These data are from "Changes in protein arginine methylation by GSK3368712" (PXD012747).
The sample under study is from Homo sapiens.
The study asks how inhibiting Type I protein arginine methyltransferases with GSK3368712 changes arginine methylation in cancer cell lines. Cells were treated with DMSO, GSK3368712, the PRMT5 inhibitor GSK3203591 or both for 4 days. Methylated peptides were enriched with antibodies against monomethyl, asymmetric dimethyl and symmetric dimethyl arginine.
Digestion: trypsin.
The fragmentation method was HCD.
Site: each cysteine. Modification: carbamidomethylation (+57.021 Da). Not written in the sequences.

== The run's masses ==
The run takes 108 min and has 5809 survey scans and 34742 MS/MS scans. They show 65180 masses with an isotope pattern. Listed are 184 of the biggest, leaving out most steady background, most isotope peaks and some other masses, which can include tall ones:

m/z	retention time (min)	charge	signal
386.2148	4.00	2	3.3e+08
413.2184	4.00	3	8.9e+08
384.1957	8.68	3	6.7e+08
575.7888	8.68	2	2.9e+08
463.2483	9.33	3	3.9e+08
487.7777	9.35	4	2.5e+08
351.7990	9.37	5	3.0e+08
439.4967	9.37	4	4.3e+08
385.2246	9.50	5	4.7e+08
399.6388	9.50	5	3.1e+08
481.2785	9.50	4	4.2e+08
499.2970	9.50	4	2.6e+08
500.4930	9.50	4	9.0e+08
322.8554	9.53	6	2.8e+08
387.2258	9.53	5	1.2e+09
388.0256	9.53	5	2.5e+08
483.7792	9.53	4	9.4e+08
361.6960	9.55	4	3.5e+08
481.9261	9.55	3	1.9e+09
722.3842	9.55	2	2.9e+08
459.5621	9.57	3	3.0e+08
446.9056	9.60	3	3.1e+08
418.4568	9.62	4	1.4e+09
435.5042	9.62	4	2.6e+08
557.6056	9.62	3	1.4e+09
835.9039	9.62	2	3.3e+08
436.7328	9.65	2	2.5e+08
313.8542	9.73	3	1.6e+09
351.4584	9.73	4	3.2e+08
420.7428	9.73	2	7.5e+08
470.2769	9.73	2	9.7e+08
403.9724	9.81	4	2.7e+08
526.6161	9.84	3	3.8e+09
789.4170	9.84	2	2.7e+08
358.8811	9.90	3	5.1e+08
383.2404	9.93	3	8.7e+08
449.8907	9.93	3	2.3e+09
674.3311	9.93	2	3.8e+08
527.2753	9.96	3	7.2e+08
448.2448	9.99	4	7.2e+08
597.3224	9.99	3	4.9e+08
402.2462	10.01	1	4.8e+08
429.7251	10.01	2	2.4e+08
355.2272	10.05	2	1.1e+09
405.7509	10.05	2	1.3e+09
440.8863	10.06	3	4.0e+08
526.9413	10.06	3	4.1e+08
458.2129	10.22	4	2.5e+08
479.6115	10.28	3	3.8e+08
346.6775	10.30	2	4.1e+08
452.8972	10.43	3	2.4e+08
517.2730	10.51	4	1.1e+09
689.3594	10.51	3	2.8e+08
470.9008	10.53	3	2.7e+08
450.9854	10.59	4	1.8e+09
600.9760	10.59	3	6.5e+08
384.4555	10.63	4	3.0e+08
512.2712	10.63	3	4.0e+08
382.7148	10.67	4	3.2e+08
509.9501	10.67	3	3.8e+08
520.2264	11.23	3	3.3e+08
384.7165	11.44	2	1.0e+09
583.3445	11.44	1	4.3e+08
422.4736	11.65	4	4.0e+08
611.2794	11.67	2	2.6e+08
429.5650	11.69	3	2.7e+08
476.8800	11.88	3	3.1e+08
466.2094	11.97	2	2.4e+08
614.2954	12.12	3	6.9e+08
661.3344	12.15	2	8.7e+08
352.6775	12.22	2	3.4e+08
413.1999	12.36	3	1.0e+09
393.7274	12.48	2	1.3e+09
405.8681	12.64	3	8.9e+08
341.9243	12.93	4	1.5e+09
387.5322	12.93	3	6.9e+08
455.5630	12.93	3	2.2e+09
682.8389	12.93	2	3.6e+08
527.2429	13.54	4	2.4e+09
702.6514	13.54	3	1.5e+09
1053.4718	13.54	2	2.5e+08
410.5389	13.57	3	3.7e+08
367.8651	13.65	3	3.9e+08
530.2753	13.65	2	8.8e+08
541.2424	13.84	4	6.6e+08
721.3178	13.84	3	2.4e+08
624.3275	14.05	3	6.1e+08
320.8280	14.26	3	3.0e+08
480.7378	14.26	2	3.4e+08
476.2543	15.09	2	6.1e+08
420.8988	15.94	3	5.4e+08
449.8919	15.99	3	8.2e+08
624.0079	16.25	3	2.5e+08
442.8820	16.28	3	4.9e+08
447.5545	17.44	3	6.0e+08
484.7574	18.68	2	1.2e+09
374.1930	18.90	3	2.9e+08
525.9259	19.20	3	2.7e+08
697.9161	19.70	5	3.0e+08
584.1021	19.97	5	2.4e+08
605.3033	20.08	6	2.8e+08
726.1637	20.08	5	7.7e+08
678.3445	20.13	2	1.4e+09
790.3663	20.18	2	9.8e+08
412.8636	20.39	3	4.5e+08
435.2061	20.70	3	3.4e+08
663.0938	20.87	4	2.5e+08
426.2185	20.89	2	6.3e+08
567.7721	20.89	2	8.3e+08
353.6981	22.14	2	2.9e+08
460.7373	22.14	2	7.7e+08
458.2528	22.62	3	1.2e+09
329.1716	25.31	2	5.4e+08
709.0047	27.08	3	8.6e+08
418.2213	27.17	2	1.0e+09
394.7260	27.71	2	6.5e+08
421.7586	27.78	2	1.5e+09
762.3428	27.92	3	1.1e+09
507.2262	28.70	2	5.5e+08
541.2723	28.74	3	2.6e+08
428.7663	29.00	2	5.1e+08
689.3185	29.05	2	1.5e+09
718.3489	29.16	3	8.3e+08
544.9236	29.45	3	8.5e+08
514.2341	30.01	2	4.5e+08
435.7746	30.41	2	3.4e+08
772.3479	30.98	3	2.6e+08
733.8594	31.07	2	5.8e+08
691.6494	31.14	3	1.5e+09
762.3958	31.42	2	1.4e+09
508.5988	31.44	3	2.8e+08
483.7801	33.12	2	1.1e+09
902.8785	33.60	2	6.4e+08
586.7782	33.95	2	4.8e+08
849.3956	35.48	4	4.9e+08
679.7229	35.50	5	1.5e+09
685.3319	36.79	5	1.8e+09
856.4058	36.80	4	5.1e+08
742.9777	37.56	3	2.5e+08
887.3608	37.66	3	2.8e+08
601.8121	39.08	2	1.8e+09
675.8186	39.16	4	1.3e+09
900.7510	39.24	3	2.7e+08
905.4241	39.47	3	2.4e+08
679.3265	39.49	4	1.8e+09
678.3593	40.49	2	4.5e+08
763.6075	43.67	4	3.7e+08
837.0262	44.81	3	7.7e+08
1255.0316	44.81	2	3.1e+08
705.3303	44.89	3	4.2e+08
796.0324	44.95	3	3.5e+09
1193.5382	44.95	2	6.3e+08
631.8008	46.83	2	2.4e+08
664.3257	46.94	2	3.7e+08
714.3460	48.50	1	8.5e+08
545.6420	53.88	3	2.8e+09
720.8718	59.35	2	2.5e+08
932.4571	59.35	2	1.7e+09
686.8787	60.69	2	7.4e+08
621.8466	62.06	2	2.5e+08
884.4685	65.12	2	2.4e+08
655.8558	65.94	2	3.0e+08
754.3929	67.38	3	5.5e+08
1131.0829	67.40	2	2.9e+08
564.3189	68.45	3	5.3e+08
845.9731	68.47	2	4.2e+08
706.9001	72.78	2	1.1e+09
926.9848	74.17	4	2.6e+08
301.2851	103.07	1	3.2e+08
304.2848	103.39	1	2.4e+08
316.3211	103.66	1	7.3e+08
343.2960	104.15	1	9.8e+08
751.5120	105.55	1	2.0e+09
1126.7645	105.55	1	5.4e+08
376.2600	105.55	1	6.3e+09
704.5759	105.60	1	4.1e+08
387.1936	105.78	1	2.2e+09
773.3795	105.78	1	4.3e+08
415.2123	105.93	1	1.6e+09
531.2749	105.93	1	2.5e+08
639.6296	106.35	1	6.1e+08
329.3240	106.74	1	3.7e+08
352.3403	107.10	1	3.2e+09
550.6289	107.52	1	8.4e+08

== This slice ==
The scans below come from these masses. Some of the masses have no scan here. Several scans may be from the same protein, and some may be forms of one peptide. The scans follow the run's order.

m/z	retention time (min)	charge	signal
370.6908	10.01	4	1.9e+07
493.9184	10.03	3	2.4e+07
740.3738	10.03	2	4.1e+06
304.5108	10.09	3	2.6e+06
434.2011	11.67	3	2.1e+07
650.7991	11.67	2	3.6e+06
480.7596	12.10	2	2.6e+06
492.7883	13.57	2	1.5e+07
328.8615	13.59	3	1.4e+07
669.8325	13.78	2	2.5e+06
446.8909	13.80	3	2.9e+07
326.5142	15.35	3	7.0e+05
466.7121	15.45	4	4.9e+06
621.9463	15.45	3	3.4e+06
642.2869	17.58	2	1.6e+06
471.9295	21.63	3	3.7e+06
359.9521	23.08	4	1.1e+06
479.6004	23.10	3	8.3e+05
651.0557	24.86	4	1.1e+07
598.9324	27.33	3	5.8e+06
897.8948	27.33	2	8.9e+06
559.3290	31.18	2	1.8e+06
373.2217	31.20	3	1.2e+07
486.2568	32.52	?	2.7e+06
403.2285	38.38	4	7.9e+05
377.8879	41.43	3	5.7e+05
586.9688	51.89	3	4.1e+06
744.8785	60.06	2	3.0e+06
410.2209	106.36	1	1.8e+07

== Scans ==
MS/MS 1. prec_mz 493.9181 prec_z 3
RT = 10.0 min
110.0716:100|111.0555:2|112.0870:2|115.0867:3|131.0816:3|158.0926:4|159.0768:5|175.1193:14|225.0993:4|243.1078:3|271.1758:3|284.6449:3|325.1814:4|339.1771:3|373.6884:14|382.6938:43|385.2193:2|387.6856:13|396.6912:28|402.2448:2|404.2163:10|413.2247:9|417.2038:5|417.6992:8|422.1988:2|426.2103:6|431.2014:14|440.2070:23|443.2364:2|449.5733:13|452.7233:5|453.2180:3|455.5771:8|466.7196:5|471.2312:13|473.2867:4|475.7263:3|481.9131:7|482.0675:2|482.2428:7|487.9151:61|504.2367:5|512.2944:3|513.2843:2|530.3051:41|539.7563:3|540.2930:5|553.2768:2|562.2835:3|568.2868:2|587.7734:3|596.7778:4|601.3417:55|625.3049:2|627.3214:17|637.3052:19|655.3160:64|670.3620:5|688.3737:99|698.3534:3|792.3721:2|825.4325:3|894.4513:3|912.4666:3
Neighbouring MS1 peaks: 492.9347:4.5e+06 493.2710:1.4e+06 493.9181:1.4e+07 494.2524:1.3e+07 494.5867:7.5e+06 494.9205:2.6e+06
Assignments: {"175.1193": "y1 +R", "402.2448": "y3 +NL", "473.2867": "y4 +A", "530.3051": "y5 +G", "601.3417": "y6 +A", "688.3737": "y7 +S", "825.4325": "y8 +H", "413.2247": "y8++", "912.4666": "y9 +S", "562.2835": "y12++ +GGP", "455.5771": "y14+++ +AR[Methyl]", "471.2312": "b5", "568.2868": "b6 +P", "284.6449": "b6++", "655.3160": "b7 +S", "792.3721": "b8 +H", "396.6912": "b8++", "440.2070": "b9++ +S", "475.7263": "b10++ +A", "504.2367": "b11++ +G", "539.7563": "b12++ +A", "596.7778": "b13++ +N", "158.0926": "y1-NH3", "271.1758": "y2-NH3", "385.2193": "y3-NH3", "670.3620": "y7-H2O", "404.2163": "y8-H2O++", "894.4513": "y9-H2O", "553.2768": "y12-H2O++", "339.1771": "b3-H2O", "453.2180": "b5-H2O", "637.3052": "b7-H2O", "387.6856": "b8-H2O++", "431.2014": "b9-H2O++", "466.7196": "b10-H2O++", "587.7734": "b13-H2O++", "159.0768": "a2", "443.2364": "a5", "540.2930": "a6", "627.3214": "a7", "487.9151": "prec-H2O+++", "225.0993": "internal SH", "243.1078": "internal GAN", "110.0716": "H immonium", "112.0870": "R-NH3 immonium"}
Interpretation: DAR[Methyl]GGPSHSAGANLR - 99%
Protein: tRNA endonuclease ANKZF1 (ANKZF1, Q9H8Y5)

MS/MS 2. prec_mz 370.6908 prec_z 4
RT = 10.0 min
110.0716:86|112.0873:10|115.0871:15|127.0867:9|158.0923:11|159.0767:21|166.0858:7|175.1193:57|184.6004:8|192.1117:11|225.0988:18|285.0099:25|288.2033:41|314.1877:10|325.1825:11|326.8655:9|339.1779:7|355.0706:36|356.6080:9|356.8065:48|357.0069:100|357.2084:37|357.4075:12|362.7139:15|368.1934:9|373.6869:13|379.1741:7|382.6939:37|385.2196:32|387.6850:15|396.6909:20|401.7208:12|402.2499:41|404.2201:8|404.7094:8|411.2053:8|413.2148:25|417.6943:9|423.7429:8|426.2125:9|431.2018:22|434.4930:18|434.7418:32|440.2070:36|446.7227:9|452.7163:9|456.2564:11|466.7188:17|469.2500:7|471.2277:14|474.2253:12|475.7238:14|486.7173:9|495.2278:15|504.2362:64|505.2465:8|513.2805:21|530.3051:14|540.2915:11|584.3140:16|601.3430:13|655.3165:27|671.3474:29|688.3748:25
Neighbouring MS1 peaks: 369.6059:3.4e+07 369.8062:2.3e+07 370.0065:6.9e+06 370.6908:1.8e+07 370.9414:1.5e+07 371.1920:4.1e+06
Same neutral mass as scan 1, in a different charge state and at about the same time. The peaks in common include scan 1's b9++, b10++, b11++, y1, y3, y5, y6 and y7.
Assignments: {"175.1193": "y1 +R", "288.2033": "y2 +L", "402.2499": "y3 +N", "530.3051": "y5 +GA", "601.3430": "y6 +A", "688.3748": "y7 +S", "471.2277": "b5", "655.3165": "b7 +PS", "396.6909": "b8++ +H", "440.2070": "b9++ +S", "475.7238": "b10++ +A", "504.2362": "b11++ +G", "158.0923": "y1-NH3", "385.2196": "y3-NH3", "456.2564": "y4-NH3", "513.2805": "y5-NH3", "584.3140": "y6-NH3", "671.3474": "y7-NH3", "404.7094": "y8-NH3++", "339.1779": "b3-H2O", "387.6850": "b8-H2O++", "431.2018": "b9-H2O++", "466.7188": "b10-H2O++", "495.2278": "b11-H2O++", "159.0767": "a2", "225.0988": "internal SH", "379.1741": "internal GPSH", "110.0716": "H immonium", "112.0873": "R-NH3 immonium"}
Interpretation: DAR[Methyl]GGPSHSAGANLR - 99%
Protein: tRNA endonuclease ANKZF1 (ANKZF1, Q9H8Y5)

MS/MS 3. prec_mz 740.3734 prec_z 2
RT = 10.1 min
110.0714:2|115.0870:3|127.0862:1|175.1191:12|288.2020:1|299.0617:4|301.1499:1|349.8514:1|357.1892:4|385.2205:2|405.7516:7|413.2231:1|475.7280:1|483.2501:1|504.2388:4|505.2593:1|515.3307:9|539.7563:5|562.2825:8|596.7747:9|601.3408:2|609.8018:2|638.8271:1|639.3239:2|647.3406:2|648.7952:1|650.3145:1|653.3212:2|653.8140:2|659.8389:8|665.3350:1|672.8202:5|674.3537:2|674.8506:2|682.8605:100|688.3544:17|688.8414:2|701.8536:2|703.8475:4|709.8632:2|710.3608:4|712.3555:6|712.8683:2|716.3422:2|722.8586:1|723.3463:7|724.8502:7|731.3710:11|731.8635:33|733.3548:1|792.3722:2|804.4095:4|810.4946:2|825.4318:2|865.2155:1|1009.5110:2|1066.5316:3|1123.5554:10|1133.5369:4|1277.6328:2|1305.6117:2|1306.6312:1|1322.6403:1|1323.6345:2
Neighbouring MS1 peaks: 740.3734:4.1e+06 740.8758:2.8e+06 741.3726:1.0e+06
The same neutral mass as scan 1, in a different charge state and at about the same time. Recurring here: that scan's b11++, b12++, b13++, y1, y6, y8, y8++ and y12++.
Assignments: {"175.1191": "y1 +R", "288.2020": "y2 +L", "601.3408": "y6", "825.4318": "y8 +HS", "413.2231": "y8++", "1009.5110": "y10 +PS", "505.2593": "y10++", "1066.5316": "y11 +G", "1123.5554": "y12 +G", "562.2825": "y12++", "647.3406": "y13++ +R[Methyl]", "682.8605": "y14++ +A", "357.1892": "b3 +DAR[Methyl]", "792.3722": "b8", "475.7280": "b10++ +SA", "504.2388": "b11++ +G", "539.7563": "b12++ +A", "596.7747": "b13++ +N", "1305.6117": "b14 +L", "653.3212": "b14++", "385.2205": "y3-NH3", "638.8271": "y13-NH3++", "674.3537": "y14-NH3++", "1277.6328": "a14", "731.3710": "prec-H2O++", "731.8635": "prec-NH3++", "110.0714": "H immonium", "639.3239": "y13-NH3++ isotope", "674.8506": "y14-NH3++ isotope"}
Interpretation: DAR[Methyl]GGPSHSAGANLR - 99%
Protein: tRNA endonuclease ANKZF1 (ANKZF1, Q9H8Y5)

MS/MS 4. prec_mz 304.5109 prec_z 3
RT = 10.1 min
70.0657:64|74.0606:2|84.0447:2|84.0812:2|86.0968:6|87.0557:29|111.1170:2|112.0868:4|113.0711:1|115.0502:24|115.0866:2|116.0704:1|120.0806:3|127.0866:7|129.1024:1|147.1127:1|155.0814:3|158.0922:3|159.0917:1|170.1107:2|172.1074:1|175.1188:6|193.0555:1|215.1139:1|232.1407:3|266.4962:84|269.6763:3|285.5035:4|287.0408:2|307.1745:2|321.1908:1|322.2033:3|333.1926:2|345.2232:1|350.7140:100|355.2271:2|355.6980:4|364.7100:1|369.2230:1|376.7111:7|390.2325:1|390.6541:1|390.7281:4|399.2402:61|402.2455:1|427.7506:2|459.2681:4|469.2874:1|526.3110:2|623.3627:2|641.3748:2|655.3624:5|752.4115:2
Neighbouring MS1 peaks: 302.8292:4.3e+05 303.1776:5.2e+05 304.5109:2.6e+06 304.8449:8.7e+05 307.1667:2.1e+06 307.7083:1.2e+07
Assignments: {"175.1188": "y1 +R", "232.1407": "y2 +G", "345.2232": "y3 +L", "402.2455": "y4 +G", "459.2681": "y5 +G", "322.2033": "y6++ +R[Dimethyl]", "350.7140": "y7++ +G", "399.2402": "y8++ +P", "266.4962": "y8+++", "427.7506": "y9++ +G", "285.5035": "y9+++", "115.0502": "b2 +GG", "158.0922": "y1-NH3", "215.1139": "y2-NH3", "390.7281": "y8-NH3++", "87.0557": "a2", "127.0866": "internal GP-CO", "155.0814": "internal GP", "70.0657": "P immonium", "86.0968": "L/I immonium", "112.0868": "R-NH3 immonium"}
Interpretation: GGPGR[Dimethyl]GGLGR - 90%
Protein: Chromatin target of PRMT1 protein (CHTOP, Q9Y3Y2)

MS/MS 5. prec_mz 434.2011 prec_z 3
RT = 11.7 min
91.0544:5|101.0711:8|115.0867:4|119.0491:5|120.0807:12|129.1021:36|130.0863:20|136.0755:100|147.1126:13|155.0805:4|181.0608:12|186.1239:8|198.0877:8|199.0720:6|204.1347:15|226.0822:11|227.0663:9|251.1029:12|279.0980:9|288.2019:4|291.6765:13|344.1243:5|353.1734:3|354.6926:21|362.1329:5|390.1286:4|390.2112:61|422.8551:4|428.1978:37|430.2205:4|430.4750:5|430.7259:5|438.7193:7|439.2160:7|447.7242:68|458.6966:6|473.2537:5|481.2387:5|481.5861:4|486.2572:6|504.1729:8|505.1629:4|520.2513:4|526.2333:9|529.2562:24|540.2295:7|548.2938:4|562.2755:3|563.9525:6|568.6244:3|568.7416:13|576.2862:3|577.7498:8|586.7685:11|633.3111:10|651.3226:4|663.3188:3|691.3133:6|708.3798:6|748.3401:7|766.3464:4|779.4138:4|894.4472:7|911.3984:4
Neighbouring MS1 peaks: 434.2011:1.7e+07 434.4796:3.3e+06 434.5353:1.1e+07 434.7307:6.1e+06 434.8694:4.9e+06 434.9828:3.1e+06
Assignments: {"147.1126": "y1 +K", "204.1347": "y2 +G", "481.2387": "y5 +GGY", "708.3798": "y7 +GR[Methyl]", "354.6926": "y7++", "779.4138": "y8 +A", "390.2112": "y8++", "894.4472": "y9 +D", "447.7242": "y9++", "529.2562": "y10++ +Y", "353.1734": "y10+++", "586.7685": "y11++ +D", "577.7498": "b11++", "129.1021": "y1-H2O", "130.0863": "y1-NH3", "186.1239": "y2-H2O", "438.7193": "y9-H2O++", "439.2160": "y9-NH3++", "520.2513": "y10-H2O++", "226.0822": "b2-H2O", "227.0663": "b2-NH3", "390.1286": "b3-NH3", "504.1729": "b4-H2O", "505.1629": "b4-NH3", "458.6966": "b9-H2O++", "540.2295": "b10-H2O++", "568.7416": "b11-H2O++", "101.0711": "a1", "428.1978": "prec-H2O+++", "251.1029": "internal DY-CO", "279.0980": "internal DY", "136.0755": "Y immonium"}
Interpretation: QDYDAGR[Methyl]GGYGK - 99%
Protein: Nuclear cap-binding protein subunit 2 (NCBP2, P52298)

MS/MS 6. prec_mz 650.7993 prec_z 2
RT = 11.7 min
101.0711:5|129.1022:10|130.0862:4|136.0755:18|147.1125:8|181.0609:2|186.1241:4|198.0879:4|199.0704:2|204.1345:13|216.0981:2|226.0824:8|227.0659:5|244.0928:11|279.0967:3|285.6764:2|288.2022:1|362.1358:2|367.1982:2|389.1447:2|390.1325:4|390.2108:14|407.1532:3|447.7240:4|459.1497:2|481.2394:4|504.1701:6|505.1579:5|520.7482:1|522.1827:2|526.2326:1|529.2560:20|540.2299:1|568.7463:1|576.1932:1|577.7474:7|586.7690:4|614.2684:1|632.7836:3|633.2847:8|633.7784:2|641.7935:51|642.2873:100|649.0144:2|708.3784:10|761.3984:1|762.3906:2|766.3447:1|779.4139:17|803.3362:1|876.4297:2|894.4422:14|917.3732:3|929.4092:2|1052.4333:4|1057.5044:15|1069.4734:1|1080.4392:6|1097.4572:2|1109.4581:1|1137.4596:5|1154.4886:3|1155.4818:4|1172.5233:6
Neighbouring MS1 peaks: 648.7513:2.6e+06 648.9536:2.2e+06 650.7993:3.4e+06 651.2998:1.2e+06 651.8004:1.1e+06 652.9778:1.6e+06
Same neutral mass as scan 5, at another charge and at about the same time. The peaks in common include that scan's y5, y7, y8, y8++, y9, y9++, y10++ and y11++.
Assignments: {"147.1125": "y1 +K", "204.1345": "y2 +G", "367.1982": "y3 +Y", "481.2394": "y5 +GG", "708.3784": "y7 +GR[Methyl]", "779.4139": "y8 +A", "390.2108": "y8++", "894.4422": "y9 +D", "447.7240": "y9++", "1057.5044": "y10 +Y", "529.2560": "y10++", "1172.5233": "y11 +D", "586.7690": "y11++", "244.0928": "b2 +QD", "407.1532": "b3 +Y", "522.1827": "b4 +D", "1097.4572": "b10", "1154.4886": "b11 +G", "577.7474": "b11++", "129.1022": "y1-H2O", "130.0862": "y1-NH3", "186.1241": "y2-H2O", "762.3906": "y8-NH3", "876.4297": "y9-H2O", "520.7482": "y10-NH3++", "226.0824": "b2-H2O", "227.0659": "b2-NH3", "389.1447": "b3-H2O", "390.1325": "b3-NH3", "504.1701": "b4-H2O", "505.1579": "b4-NH3", "576.1932": "b5-NH3", "803.3362": "b7-NH3", "917.3732": "b9-NH3", "1080.4392": "b10-NH3", "540.2299": "b10-H2O++", "1137.4596": "b11-NH3", "568.7463": "b11-H2O++", "101.0711": "a1", "216.0981": "a2", "1069.4734": "a10", "641.7935": "prec-H2O++", "642.2873": "prec-NH3++", "279.0967": "internal DY", "136.0755": "Y immonium", "1155.4818": "b11 isotope"}
Interpretation: QDYDAGR[Methyl]GGYGK - 99%
Protein: Nuclear cap-binding protein subunit 2 (NCBP2, P52298)

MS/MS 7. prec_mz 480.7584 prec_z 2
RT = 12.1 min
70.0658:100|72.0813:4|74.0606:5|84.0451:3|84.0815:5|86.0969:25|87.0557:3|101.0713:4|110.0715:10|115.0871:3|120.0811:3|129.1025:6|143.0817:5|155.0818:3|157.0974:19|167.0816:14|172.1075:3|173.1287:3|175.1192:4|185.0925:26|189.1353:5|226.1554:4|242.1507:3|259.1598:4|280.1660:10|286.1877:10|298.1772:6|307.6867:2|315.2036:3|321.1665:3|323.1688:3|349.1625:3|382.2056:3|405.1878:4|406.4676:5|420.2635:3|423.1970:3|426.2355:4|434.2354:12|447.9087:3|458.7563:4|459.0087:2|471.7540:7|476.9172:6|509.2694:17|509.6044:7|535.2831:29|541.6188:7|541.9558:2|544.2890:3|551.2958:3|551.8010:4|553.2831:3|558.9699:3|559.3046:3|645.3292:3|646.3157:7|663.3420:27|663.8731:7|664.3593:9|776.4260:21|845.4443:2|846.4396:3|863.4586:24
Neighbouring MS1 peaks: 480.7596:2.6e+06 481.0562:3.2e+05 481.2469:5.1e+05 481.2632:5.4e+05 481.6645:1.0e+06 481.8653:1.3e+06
Assignments: {"175.1192": "y1 +R", "434.2354": "y4 +GTT", "535.2831": "y5 +T", "663.3420": "y6 +Q", "298.1772": "b3 +LSP", "426.2355": "b4 +Q", "645.3292": "y6-H2O", "646.3157": "y6-NH3", "323.1688": "y6-H2O++", "280.1660": "b3-H2O", "509.2694": "b5-H2O", "173.1287": "a2", "471.7540": "prec-H2O++", "157.0974": "internal SP-CO", "167.0816": "internal SP-H2O", "185.0925": "internal SP", "70.0658": "P immonium", "74.0606": "T immonium", "84.0451": "Q-NH3 immonium", "86.0969": "L/I immonium", "101.0713": "Q immonium"}
Interpretation: LSPQTGTTR - 55%
Protein: Uncharacterized protein FLJ40521 (Q8N7P7), if the peptide is right

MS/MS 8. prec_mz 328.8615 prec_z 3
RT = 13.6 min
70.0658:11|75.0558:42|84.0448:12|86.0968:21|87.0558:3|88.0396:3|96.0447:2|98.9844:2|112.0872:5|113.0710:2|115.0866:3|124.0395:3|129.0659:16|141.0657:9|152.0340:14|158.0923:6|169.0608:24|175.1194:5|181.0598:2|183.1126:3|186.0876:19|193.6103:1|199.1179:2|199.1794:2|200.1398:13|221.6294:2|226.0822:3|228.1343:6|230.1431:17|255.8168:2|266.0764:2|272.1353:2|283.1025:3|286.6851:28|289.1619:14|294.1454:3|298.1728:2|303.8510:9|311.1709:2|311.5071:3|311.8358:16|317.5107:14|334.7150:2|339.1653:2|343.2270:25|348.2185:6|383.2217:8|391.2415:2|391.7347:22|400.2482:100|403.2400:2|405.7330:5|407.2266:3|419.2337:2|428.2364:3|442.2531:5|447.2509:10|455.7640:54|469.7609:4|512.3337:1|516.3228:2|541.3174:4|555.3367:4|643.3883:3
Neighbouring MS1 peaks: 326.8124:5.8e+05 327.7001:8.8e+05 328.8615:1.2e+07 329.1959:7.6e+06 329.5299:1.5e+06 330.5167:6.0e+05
Assignments: {"175.1194": "y1 +R", "289.1619": "y3 +GG", "230.1431": "y4++ +R[Methyl]", "286.6851": "y5++ +L", "343.2270": "y6++ +L", "400.2482": "y7++ +N", "186.0876": "b2 +GQ", "405.7330": "b8++", "442.2531": "y4-NH3", "221.6294": "y4-NH3++", "555.3367": "y5-NH3", "334.7150": "y6-NH3++", "391.7347": "y7-NH3++", "455.7640": "y8-NH3++", "169.0608": "b2-NH3", "283.1025": "b3-NH3", "158.0923": "a2", "272.1353": "a3", "200.1398": "internal NL-CO", "228.1343": "internal NL", "84.0448": "Q-NH3 immonium", "86.0968": "L/I immonium", "87.0558": "N immonium", "112.0872": "R-NH3 immonium"}
Interpretation: GQNLLR[Methyl]GGR - 99%
Protein: Chromatin target of PRMT1 protein (CHTOP, Q9Y3Y2)

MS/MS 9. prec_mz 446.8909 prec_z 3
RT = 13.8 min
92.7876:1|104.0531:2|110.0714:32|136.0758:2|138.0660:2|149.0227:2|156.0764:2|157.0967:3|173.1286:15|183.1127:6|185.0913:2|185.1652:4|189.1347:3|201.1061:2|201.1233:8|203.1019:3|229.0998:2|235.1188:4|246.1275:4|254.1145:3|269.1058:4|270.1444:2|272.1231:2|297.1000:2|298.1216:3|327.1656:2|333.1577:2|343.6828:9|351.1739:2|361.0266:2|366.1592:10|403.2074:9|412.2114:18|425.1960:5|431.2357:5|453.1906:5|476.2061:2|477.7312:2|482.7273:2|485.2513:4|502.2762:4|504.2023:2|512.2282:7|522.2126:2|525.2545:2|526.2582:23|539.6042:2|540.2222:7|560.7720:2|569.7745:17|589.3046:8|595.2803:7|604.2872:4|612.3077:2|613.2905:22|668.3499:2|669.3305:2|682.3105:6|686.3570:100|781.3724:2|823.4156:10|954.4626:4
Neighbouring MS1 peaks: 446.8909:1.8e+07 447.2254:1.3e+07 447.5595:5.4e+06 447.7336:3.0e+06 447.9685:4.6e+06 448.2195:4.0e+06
Assignments: {"189.1347": "y1 +R[Methyl]", "431.2357": "y4 +GGQ", "502.2762": "y5 +A", "589.3046": "y6 +S", "686.3570": "y7 +P", "343.6828": "y7++", "823.4156": "y8 +H", "412.2114": "y8++", "954.4626": "y9 +M", "477.7312": "y9++", "526.2582": "y10++ +P", "351.1739": "y10+++", "569.7745": "y11++ +S", "613.2905": "y12++ +S", "201.1233": "b2 +IS", "485.2513": "y5-NH3", "668.3499": "y7-H2O", "669.3305": "y7-NH3", "403.2074": "y8-H2O++", "560.7720": "y11-H2O++", "604.2872": "y12-H2O++", "183.1127": "b2-H2O", "270.1444": "b3-H2O", "173.1286": "a2", "157.0967": "internal SP-CO", "185.0913": "internal SP", "201.1061": "internal PM-CO", "229.0998": "internal PM", "235.1188": "internal HP", "254.1145": "internal SSP-H2O", "269.1058": "internal MH", "272.1231": "internal SSP", "366.1592": "internal PMH", "453.1906": "internal SPMH", "104.0531": "M immonium", "110.0714": "H immonium"}
Interpretation: ISSPMHPSAGGQR[Methyl] - 99%
Protein: Transcription elongation factor SPT5 (SUPT5H, O00267)

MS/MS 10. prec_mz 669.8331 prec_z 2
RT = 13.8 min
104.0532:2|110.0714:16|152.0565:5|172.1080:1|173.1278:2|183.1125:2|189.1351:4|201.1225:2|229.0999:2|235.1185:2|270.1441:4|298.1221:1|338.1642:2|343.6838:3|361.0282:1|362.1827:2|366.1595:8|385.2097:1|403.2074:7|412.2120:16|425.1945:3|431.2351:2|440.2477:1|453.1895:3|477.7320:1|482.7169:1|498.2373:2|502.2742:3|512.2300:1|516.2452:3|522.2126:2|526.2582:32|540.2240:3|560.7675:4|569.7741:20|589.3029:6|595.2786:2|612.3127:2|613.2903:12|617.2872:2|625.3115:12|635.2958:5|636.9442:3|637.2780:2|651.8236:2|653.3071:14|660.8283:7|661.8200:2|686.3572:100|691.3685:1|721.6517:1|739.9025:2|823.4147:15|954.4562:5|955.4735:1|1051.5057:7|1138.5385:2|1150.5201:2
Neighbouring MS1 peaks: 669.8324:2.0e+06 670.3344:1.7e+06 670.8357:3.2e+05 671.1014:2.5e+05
Same neutral mass as scan 9, in a different charge state and at about the same time. The peaks in common include that scan's y7++, y8, y8++, y9, y9++, y10++, y11++ and y12++.
Assignments: {"189.1351": "y1 +R[Methyl]", "431.2351": "y4 +GGQ", "502.2742": "y5 +A", "589.3029": "y6 +S", "686.3572": "y7 +P", "343.6838": "y7++", "823.4147": "y8 +H", "412.2120": "y8++", "954.4562": "y9 +M", "477.7320": "y9++", "1051.5057": "y10 +P", "526.2582": "y10++", "1138.5385": "y11 +S", "569.7741": "y11++", "613.2903": "y12++ +S", "201.1225": "b2 +IS", "385.2097": "b4 +SP", "516.2452": "b5 +M", "653.3071": "b6 +H", "1150.5201": "b12", "172.1080": "y1-NH3", "403.2074": "y8-H2O++", "560.7675": "y11-H2O++", "183.1125": "b2-H2O", "270.1441": "b3-H2O", "498.2373": "b5-H2O", "635.2958": "b6-H2O", "173.1278": "a2", "625.3115": "a6", "660.8283": "prec-H2O++", "229.0999": "internal PM", "235.1185": "internal HP", "366.1595": "internal PMH", "453.1895": "internal SPMH", "104.0532": "M immonium", "110.0714": "H immonium"}
Interpretation: ISSPMHPSAGGQR[Methyl] - 99%
Protein: Transcription elongation factor SPT5 (SUPT5H, O00267)

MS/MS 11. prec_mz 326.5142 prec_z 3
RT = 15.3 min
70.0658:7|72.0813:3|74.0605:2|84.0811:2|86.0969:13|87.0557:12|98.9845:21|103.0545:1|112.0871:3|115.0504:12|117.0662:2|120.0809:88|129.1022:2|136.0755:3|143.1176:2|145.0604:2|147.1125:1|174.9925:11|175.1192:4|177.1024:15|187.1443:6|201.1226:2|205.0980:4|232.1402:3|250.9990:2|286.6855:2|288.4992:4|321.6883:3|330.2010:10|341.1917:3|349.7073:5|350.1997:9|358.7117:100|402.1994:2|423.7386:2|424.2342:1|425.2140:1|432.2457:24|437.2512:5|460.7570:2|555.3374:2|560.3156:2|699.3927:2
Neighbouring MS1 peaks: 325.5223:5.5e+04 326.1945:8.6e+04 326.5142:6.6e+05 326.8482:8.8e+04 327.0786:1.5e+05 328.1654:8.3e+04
Assignments: {"175.1192": "y1 +R", "232.1402": "y2 +G", "286.6855": "y5++ +GIR[Methyl]", "330.2010": "y6++ +S", "358.7117": "y7++ +G", "432.2457": "y8++ +F", "288.4992": "y8+++", "460.7570": "y9++ +G", "115.0504": "b2 +GG", "555.3374": "y5-NH3", "321.6883": "y6-NH3++", "699.3927": "y7-NH3", "349.7073": "y7-H2O++", "350.1997": "y7-NH3++", "87.0557": "a2", "117.0662": "internal GS-CO", "145.0604": "internal GS", "177.1024": "internal GF-CO", "205.0980": "internal GF", "86.0969": "L/I immonium", "112.0871": "R-NH3 immonium", "120.0809": "F immonium"}
Interpretation: GGFGSGIR[Methyl]GR - 99%
Protein: Small ribosomal subunit protein uS5 (RPS2, P15880)

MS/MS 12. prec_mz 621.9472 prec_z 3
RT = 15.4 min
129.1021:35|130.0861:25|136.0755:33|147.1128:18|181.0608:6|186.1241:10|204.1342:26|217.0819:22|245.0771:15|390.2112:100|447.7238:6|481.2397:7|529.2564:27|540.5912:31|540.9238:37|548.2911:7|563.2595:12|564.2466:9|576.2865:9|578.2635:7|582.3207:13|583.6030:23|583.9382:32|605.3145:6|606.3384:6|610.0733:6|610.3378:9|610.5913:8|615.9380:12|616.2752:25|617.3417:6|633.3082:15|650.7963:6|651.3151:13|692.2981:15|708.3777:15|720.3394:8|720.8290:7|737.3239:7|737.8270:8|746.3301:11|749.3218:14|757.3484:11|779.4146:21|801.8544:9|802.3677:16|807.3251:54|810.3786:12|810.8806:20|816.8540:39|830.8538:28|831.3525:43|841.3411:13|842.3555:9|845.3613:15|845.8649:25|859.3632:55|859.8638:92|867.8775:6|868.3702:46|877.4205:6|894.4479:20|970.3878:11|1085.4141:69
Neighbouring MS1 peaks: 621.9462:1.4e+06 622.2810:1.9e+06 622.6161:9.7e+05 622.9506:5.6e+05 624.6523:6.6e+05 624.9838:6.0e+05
Relative to scan 6, the neutral mass is about 563.24 Da heavier. Recurring here: that scan's y2, y5, y7, y8, y8++, y9, y9++ and y10++. Moved by the same mass, divided by the ion's charge: that scan's b2 to 807.3251 (b6 here), b3 to 970.3878 (b7 here), b4 to 1085.4141 (b8 here), b11++ to 859.3632 (b15++ here).
Assignments: {"147.1128": "y1 +K", "204.1342": "y2 +G", "481.2397": "y5 +GGY", "708.3777": "y7 +GR[Methyl]", "779.4146": "y8 +A", "390.2112": "y8++", "894.4479": "y9 +D", "447.7238": "y9++", "529.2564": "y10++ +Y", "650.7963": "y12++ +QD", "810.3786": "y14++ +YR", "540.5912": "y14+++", "583.6030": "y15+++ +E", "245.0771": "b2 +DE", "692.2981": "b5 +YRQ", "807.3251": "b6 +D", "970.3878": "b7 +Y", "1085.4141": "b8 +D", "749.3218": "b13++", "830.8538": "b14++ +Y", "859.3632": "b15++ +G", "129.1021": "y1-H2O", "130.0861": "y1-NH3", "186.1241": "y2-H2O", "877.4205": "y9-NH3", "720.3394": "y13-NH3++", "217.0819": "a2", "615.9380": "prec-H2O+++", "616.2752": "prec-NH3+++", "563.2595": "internal YRQD", "136.0755": "Y immonium", "540.9238": "y14+++ isotope", "583.9382": "y15+++ isotope", "810.8806": "y14++ isotope", "831.3525": "b14++ isotope", "859.8638": "b15++ isotope"}
Interpretation: DEYRQDYDAGR[Methyl]GGYGK - 99%
Protein: Nuclear cap-binding protein subunit 2 (NCBP2, P52298)

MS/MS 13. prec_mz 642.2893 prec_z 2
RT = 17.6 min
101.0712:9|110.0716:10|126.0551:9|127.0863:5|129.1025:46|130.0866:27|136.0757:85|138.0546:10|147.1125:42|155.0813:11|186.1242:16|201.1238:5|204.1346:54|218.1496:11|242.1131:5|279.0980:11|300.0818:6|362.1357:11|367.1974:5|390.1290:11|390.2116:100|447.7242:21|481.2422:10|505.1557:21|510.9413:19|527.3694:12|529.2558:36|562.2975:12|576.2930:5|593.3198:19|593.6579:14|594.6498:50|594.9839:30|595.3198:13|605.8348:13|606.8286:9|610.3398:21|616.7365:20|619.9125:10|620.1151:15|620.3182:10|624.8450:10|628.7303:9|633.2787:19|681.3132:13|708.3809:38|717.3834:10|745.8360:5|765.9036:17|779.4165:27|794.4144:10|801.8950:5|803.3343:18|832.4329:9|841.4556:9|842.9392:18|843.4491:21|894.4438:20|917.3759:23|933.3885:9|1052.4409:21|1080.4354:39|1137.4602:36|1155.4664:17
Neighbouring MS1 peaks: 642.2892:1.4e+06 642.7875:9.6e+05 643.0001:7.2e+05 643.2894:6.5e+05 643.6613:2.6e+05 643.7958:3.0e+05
Against scan 5, the neutral mass is about 17.02 Da lighter. Shared peaks include scan 5's y2, y5, y7, y8, y8++, y9, y9++ and y10++.
Assignments: {"147.1125": "y1 +K", "204.1346": "y2 +G", "367.1974": "y3 +Y", "481.2422": "y5 +GG", "708.3809": "y7 +GR[Methyl]", "779.4165": "y8 +A", "390.2116": "y8++", "894.4438": "y9 +D", "447.7242": "y9++", "529.2558": "y10++ +Y", "390.1290": "b3 +[Gln->pyro-Glu]-QDY", "505.1557": "b4 +D", "803.3343": "b7 +AGR[Methyl]", "917.3759": "b9 +GG", "1080.4354": "b10 +Y", "1137.4602": "b11 +G", "129.1025": "y1-H2O", "130.0866": "y1-NH3", "186.1242": "y2-H2O", "362.1357": "a3", "1052.4409": "a10", "633.2787": "prec-H2O++", "279.0980": "internal DY", "101.0712": "Q immonium", "136.0757": "Y immonium"}
Interpretation: [Gln->pyro-Glu]-QDYDAGR[Methyl]GGYGK - 98%
Protein: Nuclear cap-binding protein subunit 2 (NCBP2, P52298)

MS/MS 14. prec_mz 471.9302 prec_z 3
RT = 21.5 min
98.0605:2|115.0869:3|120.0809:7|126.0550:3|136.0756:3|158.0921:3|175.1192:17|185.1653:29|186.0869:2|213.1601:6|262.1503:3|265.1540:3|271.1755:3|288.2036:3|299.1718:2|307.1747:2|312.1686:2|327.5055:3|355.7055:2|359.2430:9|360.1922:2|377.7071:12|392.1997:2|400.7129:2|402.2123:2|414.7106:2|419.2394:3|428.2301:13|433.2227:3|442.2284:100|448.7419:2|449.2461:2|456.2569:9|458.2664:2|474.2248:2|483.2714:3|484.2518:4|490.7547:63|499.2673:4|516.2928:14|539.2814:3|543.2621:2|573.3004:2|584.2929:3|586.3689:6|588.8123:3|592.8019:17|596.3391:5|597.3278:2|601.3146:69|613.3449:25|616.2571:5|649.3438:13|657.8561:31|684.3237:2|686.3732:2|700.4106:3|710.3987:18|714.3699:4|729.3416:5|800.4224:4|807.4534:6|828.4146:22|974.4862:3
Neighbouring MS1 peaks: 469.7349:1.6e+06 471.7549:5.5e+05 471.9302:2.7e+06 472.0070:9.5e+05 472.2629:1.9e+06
Assignments: {"175.1192": "y1 +R", "288.2036": "y2 +I", "359.2430": "y3 +A", "586.3689": "y5 +IN", "700.4106": "y6 +N", "974.4862": "y9 +GGC", "601.3146": "y11++ +GR[Methyl]", "657.8561": "y12++ +I", "213.1601": "b2 +VI", "714.3699": "b7", "828.4146": "b8 +N", "414.7106": "b8++", "158.0921": "y1-NH3", "271.1755": "y2-NH3", "456.2569": "y4-NH3", "592.8019": "y11-NH3++", "649.3438": "y12-NH3++", "185.1653": "a2", "686.3732": "a7", "800.4224": "a8", "186.0869": "internal NA", "299.1718": "internal INA"}
Interpretation: VIGR[Methyl]GGCNINAIR - 99%
Protein: Ankyrin repeat domain-containing protein 17 (ANKRD17, O75179)

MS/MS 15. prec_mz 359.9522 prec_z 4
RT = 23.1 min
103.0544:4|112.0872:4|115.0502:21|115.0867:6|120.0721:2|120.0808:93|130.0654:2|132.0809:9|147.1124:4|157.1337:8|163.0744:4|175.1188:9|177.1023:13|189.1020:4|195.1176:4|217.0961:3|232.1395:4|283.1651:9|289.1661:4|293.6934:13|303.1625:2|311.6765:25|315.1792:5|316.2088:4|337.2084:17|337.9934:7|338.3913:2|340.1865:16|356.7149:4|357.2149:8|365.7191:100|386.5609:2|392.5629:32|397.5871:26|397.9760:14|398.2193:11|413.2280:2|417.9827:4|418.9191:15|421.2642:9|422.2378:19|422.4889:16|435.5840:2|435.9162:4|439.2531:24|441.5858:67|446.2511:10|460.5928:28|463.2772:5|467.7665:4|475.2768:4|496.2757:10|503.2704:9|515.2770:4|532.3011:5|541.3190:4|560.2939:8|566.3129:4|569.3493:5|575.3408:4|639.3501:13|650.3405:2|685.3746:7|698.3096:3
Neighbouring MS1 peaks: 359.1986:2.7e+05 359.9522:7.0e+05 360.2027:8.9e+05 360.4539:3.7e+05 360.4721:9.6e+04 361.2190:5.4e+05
Relative to scan 11, the neutral mass is about 459.26 Da heavier. Shared peaks include that scan's b2, y1 and y2. Shifted by that mass, divided by the ion's charge: that scan's y8+++ to 441.5858 (y12+++ here).
Assignments: {"175.1188": "y1 +R", "232.1395": "y2 +G", "293.6934": "y5++ +GIR[Dimethyl]", "337.2084": "y6++ +S", "365.7191": "y7++ +G", "439.2531": "y8++ +F", "467.7665": "y9++ +G", "496.2757": "y10++ +G", "392.5629": "y11+++ +R[Dimethyl]", "441.5858": "y12+++ +F", "460.5928": "y13+++ +G", "115.0502": "b2 +GG", "446.2511": "b4 +FR[Dimethyl]", "503.2704": "b5 +G", "560.2939": "b6 +G", "569.3493": "y5-NH3", "356.7149": "y7-H2O++", "475.2768": "a5", "532.3011": "a6", "112.0872": "R-NH3 immonium", "120.0808": "F immonium"}
Interpretation: GGFR[Dimethyl]GGFGSGIR[Dimethyl]GR - 85%
Protein: Small ribosomal subunit protein uS5 (RPS2, P15880)

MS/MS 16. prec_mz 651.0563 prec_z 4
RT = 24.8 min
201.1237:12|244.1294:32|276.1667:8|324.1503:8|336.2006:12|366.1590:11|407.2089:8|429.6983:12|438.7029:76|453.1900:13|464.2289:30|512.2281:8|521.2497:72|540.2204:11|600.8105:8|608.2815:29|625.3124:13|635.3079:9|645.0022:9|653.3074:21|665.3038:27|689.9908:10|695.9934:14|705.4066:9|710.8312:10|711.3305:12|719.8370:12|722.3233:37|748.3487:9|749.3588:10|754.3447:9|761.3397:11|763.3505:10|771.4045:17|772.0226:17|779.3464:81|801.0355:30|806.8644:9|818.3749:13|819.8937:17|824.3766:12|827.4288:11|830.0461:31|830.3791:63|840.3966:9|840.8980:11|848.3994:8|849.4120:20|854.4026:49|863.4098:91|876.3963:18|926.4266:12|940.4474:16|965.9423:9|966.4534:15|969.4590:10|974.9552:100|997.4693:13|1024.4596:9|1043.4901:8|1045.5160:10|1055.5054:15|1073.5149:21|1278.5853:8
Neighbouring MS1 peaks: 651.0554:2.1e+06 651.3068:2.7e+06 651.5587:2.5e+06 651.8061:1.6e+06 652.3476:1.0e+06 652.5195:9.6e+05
Compared with scan 10, the neutral mass is about 1262.54 Da heavier. The peaks in common include that scan's b2 and b6. Shifted by that mass, divided by the ion's charge: that scan's y7++ to 974.9552 (y22++ here), y8++ to 1043.4901 (y23++ here).
Assignments: {"276.1667": "y2 +SR[Methyl]", "407.2089": "y3 +M", "464.2289": "y4 +G", "521.2497": "y5 +G", "608.2815": "y6 +S", "665.3038": "y7 +G", "722.3233": "y8 +G", "779.3464": "y9 +G", "876.3963": "y10 +P", "438.7029": "y10++", "926.4266": "y21++", "974.9552": "y22++ +P", "1043.4901": "y23++ +H", "695.9934": "y23+++", "772.0226": "y25+++ +PM", "801.0355": "y26+++ +S", "830.0461": "y27+++ +S", "201.1237": "b2 +IS", "653.3074": "b6", "819.8937": "b17++", "863.4098": "b18++ +S", "940.4474": "b20++ +PG", "997.4693": "b22++ +GG", "324.1503": "y7-H2O++", "761.3397": "y9-H2O", "429.6983": "y10-H2O++", "965.9423": "y22-H2O++", "854.4026": "b18-H2O++", "625.3124": "a6", "366.1590": "internal PMH", "453.1900": "internal SPMH", "830.3791": "y27+++ isotope"}
Interpretation: ISSPMHPSAGGQR[Methyl]GGFGSPGGGSGGMSR[Methyl] - 65%
Protein: Transcription elongation factor SPT5 (SUPT5H, O00267), if the peptide is right

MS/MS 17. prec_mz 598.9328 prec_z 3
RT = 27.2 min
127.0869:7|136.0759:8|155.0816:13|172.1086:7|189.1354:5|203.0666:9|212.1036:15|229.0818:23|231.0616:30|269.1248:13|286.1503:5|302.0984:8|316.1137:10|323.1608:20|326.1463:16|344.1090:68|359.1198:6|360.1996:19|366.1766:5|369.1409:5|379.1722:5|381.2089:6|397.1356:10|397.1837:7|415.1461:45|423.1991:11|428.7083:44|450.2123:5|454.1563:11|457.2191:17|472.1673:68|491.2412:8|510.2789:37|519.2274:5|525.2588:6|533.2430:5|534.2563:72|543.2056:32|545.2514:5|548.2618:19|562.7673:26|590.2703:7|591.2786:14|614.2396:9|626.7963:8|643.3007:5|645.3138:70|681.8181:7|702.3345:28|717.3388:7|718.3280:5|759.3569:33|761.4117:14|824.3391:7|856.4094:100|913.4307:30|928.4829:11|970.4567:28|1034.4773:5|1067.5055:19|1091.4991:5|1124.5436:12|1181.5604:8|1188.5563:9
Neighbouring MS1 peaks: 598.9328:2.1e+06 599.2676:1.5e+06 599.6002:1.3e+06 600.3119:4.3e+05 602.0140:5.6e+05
Assignments: {"189.1354": "y1 +R[Methyl]", "360.1996": "y3 +GN", "491.2412": "y4 +M", "548.2618": "y5 +G", "645.3138": "y6 +P", "323.1608": "y6++", "702.3345": "y7 +G", "759.3569": "y8 +G", "856.4094": "y9 +P", "428.7083": "y9++", "913.4307": "y10 +G", "457.2191": "y10++", "970.4567": "y11 +G", "1067.5055": "y12 +P", "534.2563": "y12++", "562.7673": "y13++ +G", "591.2786": "y14++ +G", "626.7963": "y15++ +A", "229.0818": "b2 +[Acetyl]-AD", "344.1090": "b3 +D", "415.1461": "b4 +A", "472.1673": "b5 +G", "543.2056": "b6 +A", "614.2396": "b7 +A", "172.1086": "y1-NH3", "286.1503": "y2-NH3", "397.1356": "b4-H2O", "454.1563": "b5-H2O", "316.1137": "a3", "127.0869": "internal GP-CO", "155.0816": "internal GP", "203.0666": "internal DD-CO", "212.1036": "internal GGP", "231.0616": "internal DD", "269.1248": "internal GGPG", "302.0984": "internal DDA", "359.1198": "internal DDAG", "366.1766": "internal PGGPG", "423.1991": "internal PGGPGG"}
Interpretation: [Acetyl]-ADDAGAAGGPGGPGGPGMGNR[Methyl] - 99%
Protein: Small ribosomal subunit protein uS5 (RPS2, P15880)

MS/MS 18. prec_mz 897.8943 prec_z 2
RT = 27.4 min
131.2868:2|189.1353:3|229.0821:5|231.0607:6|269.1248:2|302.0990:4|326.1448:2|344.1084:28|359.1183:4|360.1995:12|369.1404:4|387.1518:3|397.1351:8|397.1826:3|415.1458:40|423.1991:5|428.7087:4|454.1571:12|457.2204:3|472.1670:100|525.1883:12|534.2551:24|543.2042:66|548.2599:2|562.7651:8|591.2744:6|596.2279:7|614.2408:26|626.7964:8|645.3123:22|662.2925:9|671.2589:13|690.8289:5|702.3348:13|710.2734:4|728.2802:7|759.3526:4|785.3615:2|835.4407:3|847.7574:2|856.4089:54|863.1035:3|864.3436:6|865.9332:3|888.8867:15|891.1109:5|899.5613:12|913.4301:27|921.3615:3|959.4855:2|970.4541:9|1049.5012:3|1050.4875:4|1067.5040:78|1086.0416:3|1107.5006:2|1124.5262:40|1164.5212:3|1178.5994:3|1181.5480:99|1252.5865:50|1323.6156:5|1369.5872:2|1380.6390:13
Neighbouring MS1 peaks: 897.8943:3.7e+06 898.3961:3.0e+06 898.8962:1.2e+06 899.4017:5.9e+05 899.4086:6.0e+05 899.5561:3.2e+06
The same neutral mass as scan 17, at another charge and at about the same time. The peaks in common include scan 17's y10, y10++, y11, y12, y12++, y13++, y14++ and y15++.
Assignments: {"189.1353": "y1 +R[Methyl]", "360.1995": "y3 +GN", "548.2599": "y5 +GM", "645.3123": "y6 +P", "702.3348": "y7 +G", "759.3526": "y8 +G", "856.4089": "y9 +P", "913.4301": "y10 +G", "457.2204": "y10++", "970.4541": "y11 +G", "1067.5040": "y12 +P", "534.2551": "y12++", "1124.5262": "y13 +G", "562.7651": "y13++", "1181.5480": "y14 +G", "591.2744": "y14++", "1252.5865": "y15 +A", "626.7964": "y15++", "1323.6156": "y16 +A", "1380.6390": "y17 +G", "690.8289": "y17++", "229.0821": "b2 +[Acetyl]-AD", "344.1084": "b3 +D", "415.1458": "b4 +A", "472.1670": "b5 +G", "543.2042": "b6 +A", "614.2408": "b7 +A", "671.2589": "b8 +G", "728.2802": "b9 +G", "1050.4875": "y12-NH3", "1107.5006": "y13-NH3", "1164.5212": "y14-NH3", "397.1351": "b4-H2O", "454.1571": "b5-H2O", "525.1883": "b6-H2O", "596.2279": "b7-H2O", "710.2734": "b9-H2O", "864.3436": "b11-H2O", "921.3615": "b12-H2O", "387.1518": "a4", "888.8867": "prec-H2O++", "231.0607": "internal DD", "269.1248": "internal GGPG", "302.0990": "internal DDA", "359.1183": "internal DDAG", "423.1991": "internal PGGPGG"}
Interpretation: [Acetyl]-ADDAGAAGGPGGPGGPGMGNR[Methyl] - 99%
Protein: Small ribosomal subunit protein uS5 (RPS2, P15880)

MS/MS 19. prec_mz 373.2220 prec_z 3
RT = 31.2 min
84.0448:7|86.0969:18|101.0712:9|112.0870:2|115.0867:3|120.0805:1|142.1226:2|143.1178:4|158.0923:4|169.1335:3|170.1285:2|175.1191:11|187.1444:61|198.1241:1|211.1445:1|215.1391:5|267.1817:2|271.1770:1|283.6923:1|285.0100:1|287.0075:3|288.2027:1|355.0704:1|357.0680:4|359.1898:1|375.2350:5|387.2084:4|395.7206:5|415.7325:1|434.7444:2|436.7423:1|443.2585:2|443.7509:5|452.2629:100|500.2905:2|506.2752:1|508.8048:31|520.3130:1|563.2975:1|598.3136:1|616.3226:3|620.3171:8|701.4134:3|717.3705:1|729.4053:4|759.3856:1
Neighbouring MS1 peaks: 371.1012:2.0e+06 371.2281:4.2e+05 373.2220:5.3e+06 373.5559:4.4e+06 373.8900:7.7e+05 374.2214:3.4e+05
Assignments: {"175.1191": "y1 +R", "288.2027": "y2 +L", "375.2350": "y3 +S", "506.2752": "y4 +M", "563.2975": "y5 +G", "620.3171": "y6 +G", "395.7206": "y7++ +R[Methyl]", "452.2629": "y8++ +L", "508.8048": "y9++ +L", "215.1391": "b2 +TL", "415.7325": "b8++", "158.0923": "y1-NH3", "271.1770": "y2-NH3", "387.2084": "y7-NH3++", "443.2585": "y8-H2O++", "443.7509": "y8-NH3++", "500.2905": "y9-NH3++", "187.1444": "a2", "86.0969": "L/I immonium", "112.0870": "R-NH3 immonium"}
Interpretation: TLLR[Methyl]GGMSLR - 99%
Protein: Chromatin target of PRMT1 protein (CHTOP, Q9Y3Y2)

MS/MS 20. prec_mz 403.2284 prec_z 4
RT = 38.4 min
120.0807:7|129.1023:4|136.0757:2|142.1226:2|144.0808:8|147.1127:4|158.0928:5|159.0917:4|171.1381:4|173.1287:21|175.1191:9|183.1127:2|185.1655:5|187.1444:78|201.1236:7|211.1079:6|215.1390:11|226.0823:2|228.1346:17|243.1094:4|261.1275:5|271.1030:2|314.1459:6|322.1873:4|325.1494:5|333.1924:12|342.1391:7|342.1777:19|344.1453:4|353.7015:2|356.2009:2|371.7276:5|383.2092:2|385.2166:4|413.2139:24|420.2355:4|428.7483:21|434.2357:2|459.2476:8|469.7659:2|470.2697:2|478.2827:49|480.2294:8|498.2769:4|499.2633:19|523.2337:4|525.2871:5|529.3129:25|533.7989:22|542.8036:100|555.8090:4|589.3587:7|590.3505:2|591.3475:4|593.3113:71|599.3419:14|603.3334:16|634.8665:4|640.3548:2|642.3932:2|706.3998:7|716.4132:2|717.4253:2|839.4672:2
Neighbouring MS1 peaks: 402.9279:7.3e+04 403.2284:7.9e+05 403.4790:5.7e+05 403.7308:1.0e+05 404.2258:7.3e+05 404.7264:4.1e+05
Assignments: {"175.1191": "y1 +R", "322.1873": "y2 +F", "459.2476": "y3 +H", "371.7276": "y5++ +LR[Methyl]", "428.7483": "y6++ +N", "478.2827": "y7++ +V", "542.8036": "y8++ +E", "599.3419": "y9++ +L", "634.8665": "y10++ +A", "228.1346": "b2 +VQ", "342.1777": "b3 +N", "413.2139": "b4 +A", "158.0928": "y1-NH3", "839.4672": "y6-NH3", "420.2355": "y6-NH3++", "469.7659": "y7-NH3++", "533.7989": "y8-H2O++", "211.1079": "b2-NH3", "325.1494": "b3-NH3", "385.2166": "a4", "243.1094": "internal QN", "314.1459": "internal QNA", "120.0807": "F immonium", "470.2697": "y7-NH3++ isotope"}
Interpretation: VQNALEVNLR[Methyl]HFR - 99%
Protein: DmX-like protein 1 (DMXL1, Q9Y485)

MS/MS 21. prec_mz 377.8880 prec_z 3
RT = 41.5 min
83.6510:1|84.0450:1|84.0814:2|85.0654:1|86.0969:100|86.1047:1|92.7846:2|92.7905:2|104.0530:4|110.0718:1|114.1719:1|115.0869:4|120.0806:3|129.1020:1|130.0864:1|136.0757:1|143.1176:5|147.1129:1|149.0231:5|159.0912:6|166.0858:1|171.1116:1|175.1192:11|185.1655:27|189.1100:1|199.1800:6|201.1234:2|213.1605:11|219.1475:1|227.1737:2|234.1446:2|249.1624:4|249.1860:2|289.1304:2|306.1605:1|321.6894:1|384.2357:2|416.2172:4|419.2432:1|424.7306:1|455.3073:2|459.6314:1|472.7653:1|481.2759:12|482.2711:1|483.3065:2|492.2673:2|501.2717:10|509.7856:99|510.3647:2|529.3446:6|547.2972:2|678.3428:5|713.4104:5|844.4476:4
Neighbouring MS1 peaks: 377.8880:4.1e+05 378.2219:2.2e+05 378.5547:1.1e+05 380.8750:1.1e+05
Assignments: {"175.1192": "y1 +R", "306.1605": "y2 +M", "419.2432": "y3 +L", "547.2972": "y4 +Q", "678.3428": "y5 +M", "424.7306": "y6++ +R[Methyl]", "481.2759": "y7++ +L", "509.7856": "y8++ +G", "171.1116": "b2 +IG", "713.4104": "b6", "289.1304": "y2-NH3", "416.2172": "y6-NH3++", "472.7653": "y7-NH3++", "501.2717": "y8-NH3++", "219.1475": "b4-NH3++", "143.1176": "a2", "84.0450": "Q-NH3 immonium", "86.0969": "L/I immonium", "104.0530": "M immonium"}
Interpretation: IGLR[Methyl]MQLMR - 99%
Protein: Transcription factor EB (TFEB, P19484)

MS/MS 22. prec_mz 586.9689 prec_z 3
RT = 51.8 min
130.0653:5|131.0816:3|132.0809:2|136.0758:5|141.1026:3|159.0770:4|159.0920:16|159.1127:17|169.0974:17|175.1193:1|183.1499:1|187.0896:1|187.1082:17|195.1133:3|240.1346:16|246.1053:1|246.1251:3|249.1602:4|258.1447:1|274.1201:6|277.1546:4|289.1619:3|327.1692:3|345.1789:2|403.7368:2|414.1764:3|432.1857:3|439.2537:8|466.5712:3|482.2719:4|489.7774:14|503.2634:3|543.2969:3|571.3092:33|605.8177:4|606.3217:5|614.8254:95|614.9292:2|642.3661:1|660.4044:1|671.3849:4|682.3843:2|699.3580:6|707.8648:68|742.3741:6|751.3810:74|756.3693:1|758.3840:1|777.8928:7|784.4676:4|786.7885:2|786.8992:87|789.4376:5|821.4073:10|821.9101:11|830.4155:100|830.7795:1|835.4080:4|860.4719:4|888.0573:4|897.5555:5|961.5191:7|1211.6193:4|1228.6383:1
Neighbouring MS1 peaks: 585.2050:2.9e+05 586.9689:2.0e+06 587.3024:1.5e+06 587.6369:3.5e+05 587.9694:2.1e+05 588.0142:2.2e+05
Assignments: {"175.1193": "y1 +R", "289.1619": "y3 +GG", "403.7368": "y7++", "439.2537": "y8++ +A", "489.7774": "y9++ +T", "571.3092": "y10++ +Y", "1228.6383": "y11 +S", "614.8254": "y11++", "707.8648": "y12++ +W", "751.3810": "y13++ +S", "786.8992": "y14++ +A", "830.4155": "y15++ +S", "187.1082": "b2 +VS", "258.1447": "b3 +A", "345.1789": "b4 +S", "543.2969": "y5-NH3", "642.3661": "y6-NH3", "789.4376": "y7-NH3", "860.4719": "y8-NH3", "961.5191": "y9-NH3", "1211.6193": "y11-NH3", "605.8177": "y11-H2O++", "699.3580": "y12-NH3++", "742.3741": "y13-H2O++", "777.8928": "y14-H2O++", "821.4073": "y15-H2O++", "821.9101": "y15-NH3++", "169.0974": "b2-H2O", "240.1346": "b3-H2O", "327.1692": "b4-H2O", "159.1127": "a2", "131.0816": "internal SA-CO", "159.0770": "internal SA", "246.1251": "internal SW-CO", "274.1201": "internal SW", "432.1857": "internal SASW", "136.0758": "Y immonium", "159.0920": "W immonium", "606.3217": "y11-H2O++ isotope"}
Interpretation: VSASWSYTAFVTR[Methyl]GGR - 99%
Protein: RCC1 domain-containing protein 1 (RCCD1, A6NED2)

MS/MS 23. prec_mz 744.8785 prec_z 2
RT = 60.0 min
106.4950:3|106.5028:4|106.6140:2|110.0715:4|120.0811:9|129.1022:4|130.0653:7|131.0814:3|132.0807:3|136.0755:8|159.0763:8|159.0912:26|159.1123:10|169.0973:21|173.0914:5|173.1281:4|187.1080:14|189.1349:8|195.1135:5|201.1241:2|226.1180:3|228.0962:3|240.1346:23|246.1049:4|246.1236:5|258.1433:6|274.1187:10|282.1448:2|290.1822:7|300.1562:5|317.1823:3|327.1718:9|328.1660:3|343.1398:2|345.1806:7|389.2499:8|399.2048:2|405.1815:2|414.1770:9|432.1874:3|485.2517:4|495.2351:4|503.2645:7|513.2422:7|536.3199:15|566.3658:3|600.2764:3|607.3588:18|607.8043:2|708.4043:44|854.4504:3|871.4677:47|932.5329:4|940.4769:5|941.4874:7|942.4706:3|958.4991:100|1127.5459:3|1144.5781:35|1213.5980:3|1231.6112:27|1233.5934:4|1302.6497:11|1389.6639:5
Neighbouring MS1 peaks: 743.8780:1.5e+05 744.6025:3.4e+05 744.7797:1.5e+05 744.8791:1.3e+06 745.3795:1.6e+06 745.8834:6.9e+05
Relative to scan 22, the neutral mass is about 270.14 Da lighter. Shared peaks include scan 22's b2, b3 and b4. Moved by the same mass: scan 22's y11 to 958.4991 (y8 here).
Assignments: {"189.1349": "y1 +R[Methyl]", "290.1822": "y2 +T", "389.2499": "y3 +V", "536.3199": "y4 +F", "607.3588": "y5 +A", "708.4043": "y6 +T", "871.4677": "y7 +Y", "958.4991": "y8 +S", "1144.5781": "y9 +W", "1231.6112": "y10 +S", "1302.6497": "y11 +A", "187.1080": "b2 +VS", "258.1433": "b3 +A", "345.1806": "b4 +S", "1127.5459": "y9-NH3", "1213.5980": "y10-H2O", "169.0973": "b2-H2O", "240.1346": "b3-H2O", "513.2422": "b5-H2O", "600.2764": "b6-H2O", "159.1123": "a2", "317.1823": "a4", "131.0814": "internal SA-CO", "159.0763": "internal SA", "173.0914": "internal TA", "173.1281": "internal VT-CO", "201.1241": "internal VT", "246.1236": "internal SW-CO", "274.1187": "internal SW", "432.1874": "internal SASW", "120.0811": "F immonium", "136.0755": "Y immonium", "159.0912": "W immonium"}
Interpretation: VSASWSYTAFVTR[Methyl] - 99%
Protein: RCC1 domain-containing protein 1 (RCCD1, A6NED2)

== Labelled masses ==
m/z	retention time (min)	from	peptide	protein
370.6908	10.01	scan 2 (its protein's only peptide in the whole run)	DAR[Methyl]GGPSHSAGANLR	ANKZF1 (rests on one peptide)
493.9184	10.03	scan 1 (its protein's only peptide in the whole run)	DAR[Methyl]GGPSHSAGANLR	ANKZF1 (rests on one peptide)
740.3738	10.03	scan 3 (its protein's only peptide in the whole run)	DAR[Methyl]GGPSHSAGANLR	ANKZF1 (rests on one peptide)
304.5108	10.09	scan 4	GGPGR[Dimethyl]GGLGR	CHTOP
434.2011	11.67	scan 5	QDYDAGR[Methyl]GGYGK	NCBP2
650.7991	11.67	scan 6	QDYDAGR[Methyl]GGYGK	NCBP2
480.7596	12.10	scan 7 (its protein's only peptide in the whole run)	LSPQTGTTR (uncertain)	Uncharacterized protein FLJ40521 (Q8N7P7), if the peptide is right (rests on one peptide)
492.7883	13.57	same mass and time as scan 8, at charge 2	GQNLLR[Methyl]GGR	CHTOP
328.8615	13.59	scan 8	GQNLLR[Methyl]GGR	CHTOP
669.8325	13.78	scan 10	ISSPMHPSAGGQR[Methyl]	SUPT5H
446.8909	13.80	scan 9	ISSPMHPSAGGQR[Methyl]	SUPT5H
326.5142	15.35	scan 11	GGFGSGIR[Methyl]GR	RPS2
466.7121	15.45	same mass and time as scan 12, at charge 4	DEYRQDYDAGR[Methyl]GGYGK	NCBP2
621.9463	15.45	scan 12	DEYRQDYDAGR[Methyl]GGYGK	NCBP2
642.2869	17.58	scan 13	[Gln->pyro-Glu]-QDYDAGR[Methyl]GGYGK	NCBP2
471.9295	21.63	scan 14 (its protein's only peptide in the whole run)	VIGR[Methyl]GGCNINAIR	ANKRD17 (rests on one peptide)
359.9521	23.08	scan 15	GGFR[Dimethyl]GGFGSGIR[Dimethyl]GR	RPS2
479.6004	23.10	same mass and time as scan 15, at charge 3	GGFR[Dimethyl]GGFGSGIR[Dimethyl]GR	RPS2
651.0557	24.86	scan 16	ISSPMHPSAGGQR[Methyl]GGFGSPGGGSGGMSR[Methyl] (uncertain)	SUPT5H, if the peptide is right
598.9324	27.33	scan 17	[Acetyl]-ADDAGAAGGPGGPGGPGMGNR[Methyl]	RPS2
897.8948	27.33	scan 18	[Acetyl]-ADDAGAAGGPGGPGGPGMGNR[Methyl]	RPS2
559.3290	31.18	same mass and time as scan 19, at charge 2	TLLR[Methyl]GGMSLR	CHTOP
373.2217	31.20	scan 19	TLLR[Methyl]GGMSLR	CHTOP
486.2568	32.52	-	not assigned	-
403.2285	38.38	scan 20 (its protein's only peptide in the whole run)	VQNALEVNLR[Methyl]HFR	DMXL1 (rests on one peptide)
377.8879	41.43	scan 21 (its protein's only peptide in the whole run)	IGLR[Methyl]MQLMR	TFEB (rests on one peptide)
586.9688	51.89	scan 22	VSASWSYTAFVTR[Methyl]GGR	RCCD1
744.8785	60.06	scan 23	VSASWSYTAFVTR[Methyl]	RCCD1
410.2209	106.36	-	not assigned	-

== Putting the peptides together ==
- Scans 4, 8 and 19: 3 peptides of Chromatin target of PRMT1 protein (CHTOP, Q9Y3Y2). These scans cover residues 125-143 and 160-169 of its 248 residues.
- Scans 5, 6, 12 and 13: 2 peptides of Nuclear cap-binding protein subunit 2 (NCBP2, P52298). These scans cover residues 136-151 of its 156 residues.
- Scans 11, 15, 17 and 18: 3 peptides of Small ribosomal subunit protein uS5 (RPS2, P15880). These scans cover residues 2-36 of its 293 residues.
- Scans 22 and 23: 2 peptides of RCC1 domain-containing protein 1 (RCCD1, A6NED2). These scans cover residues 44-59 of its 376 residues.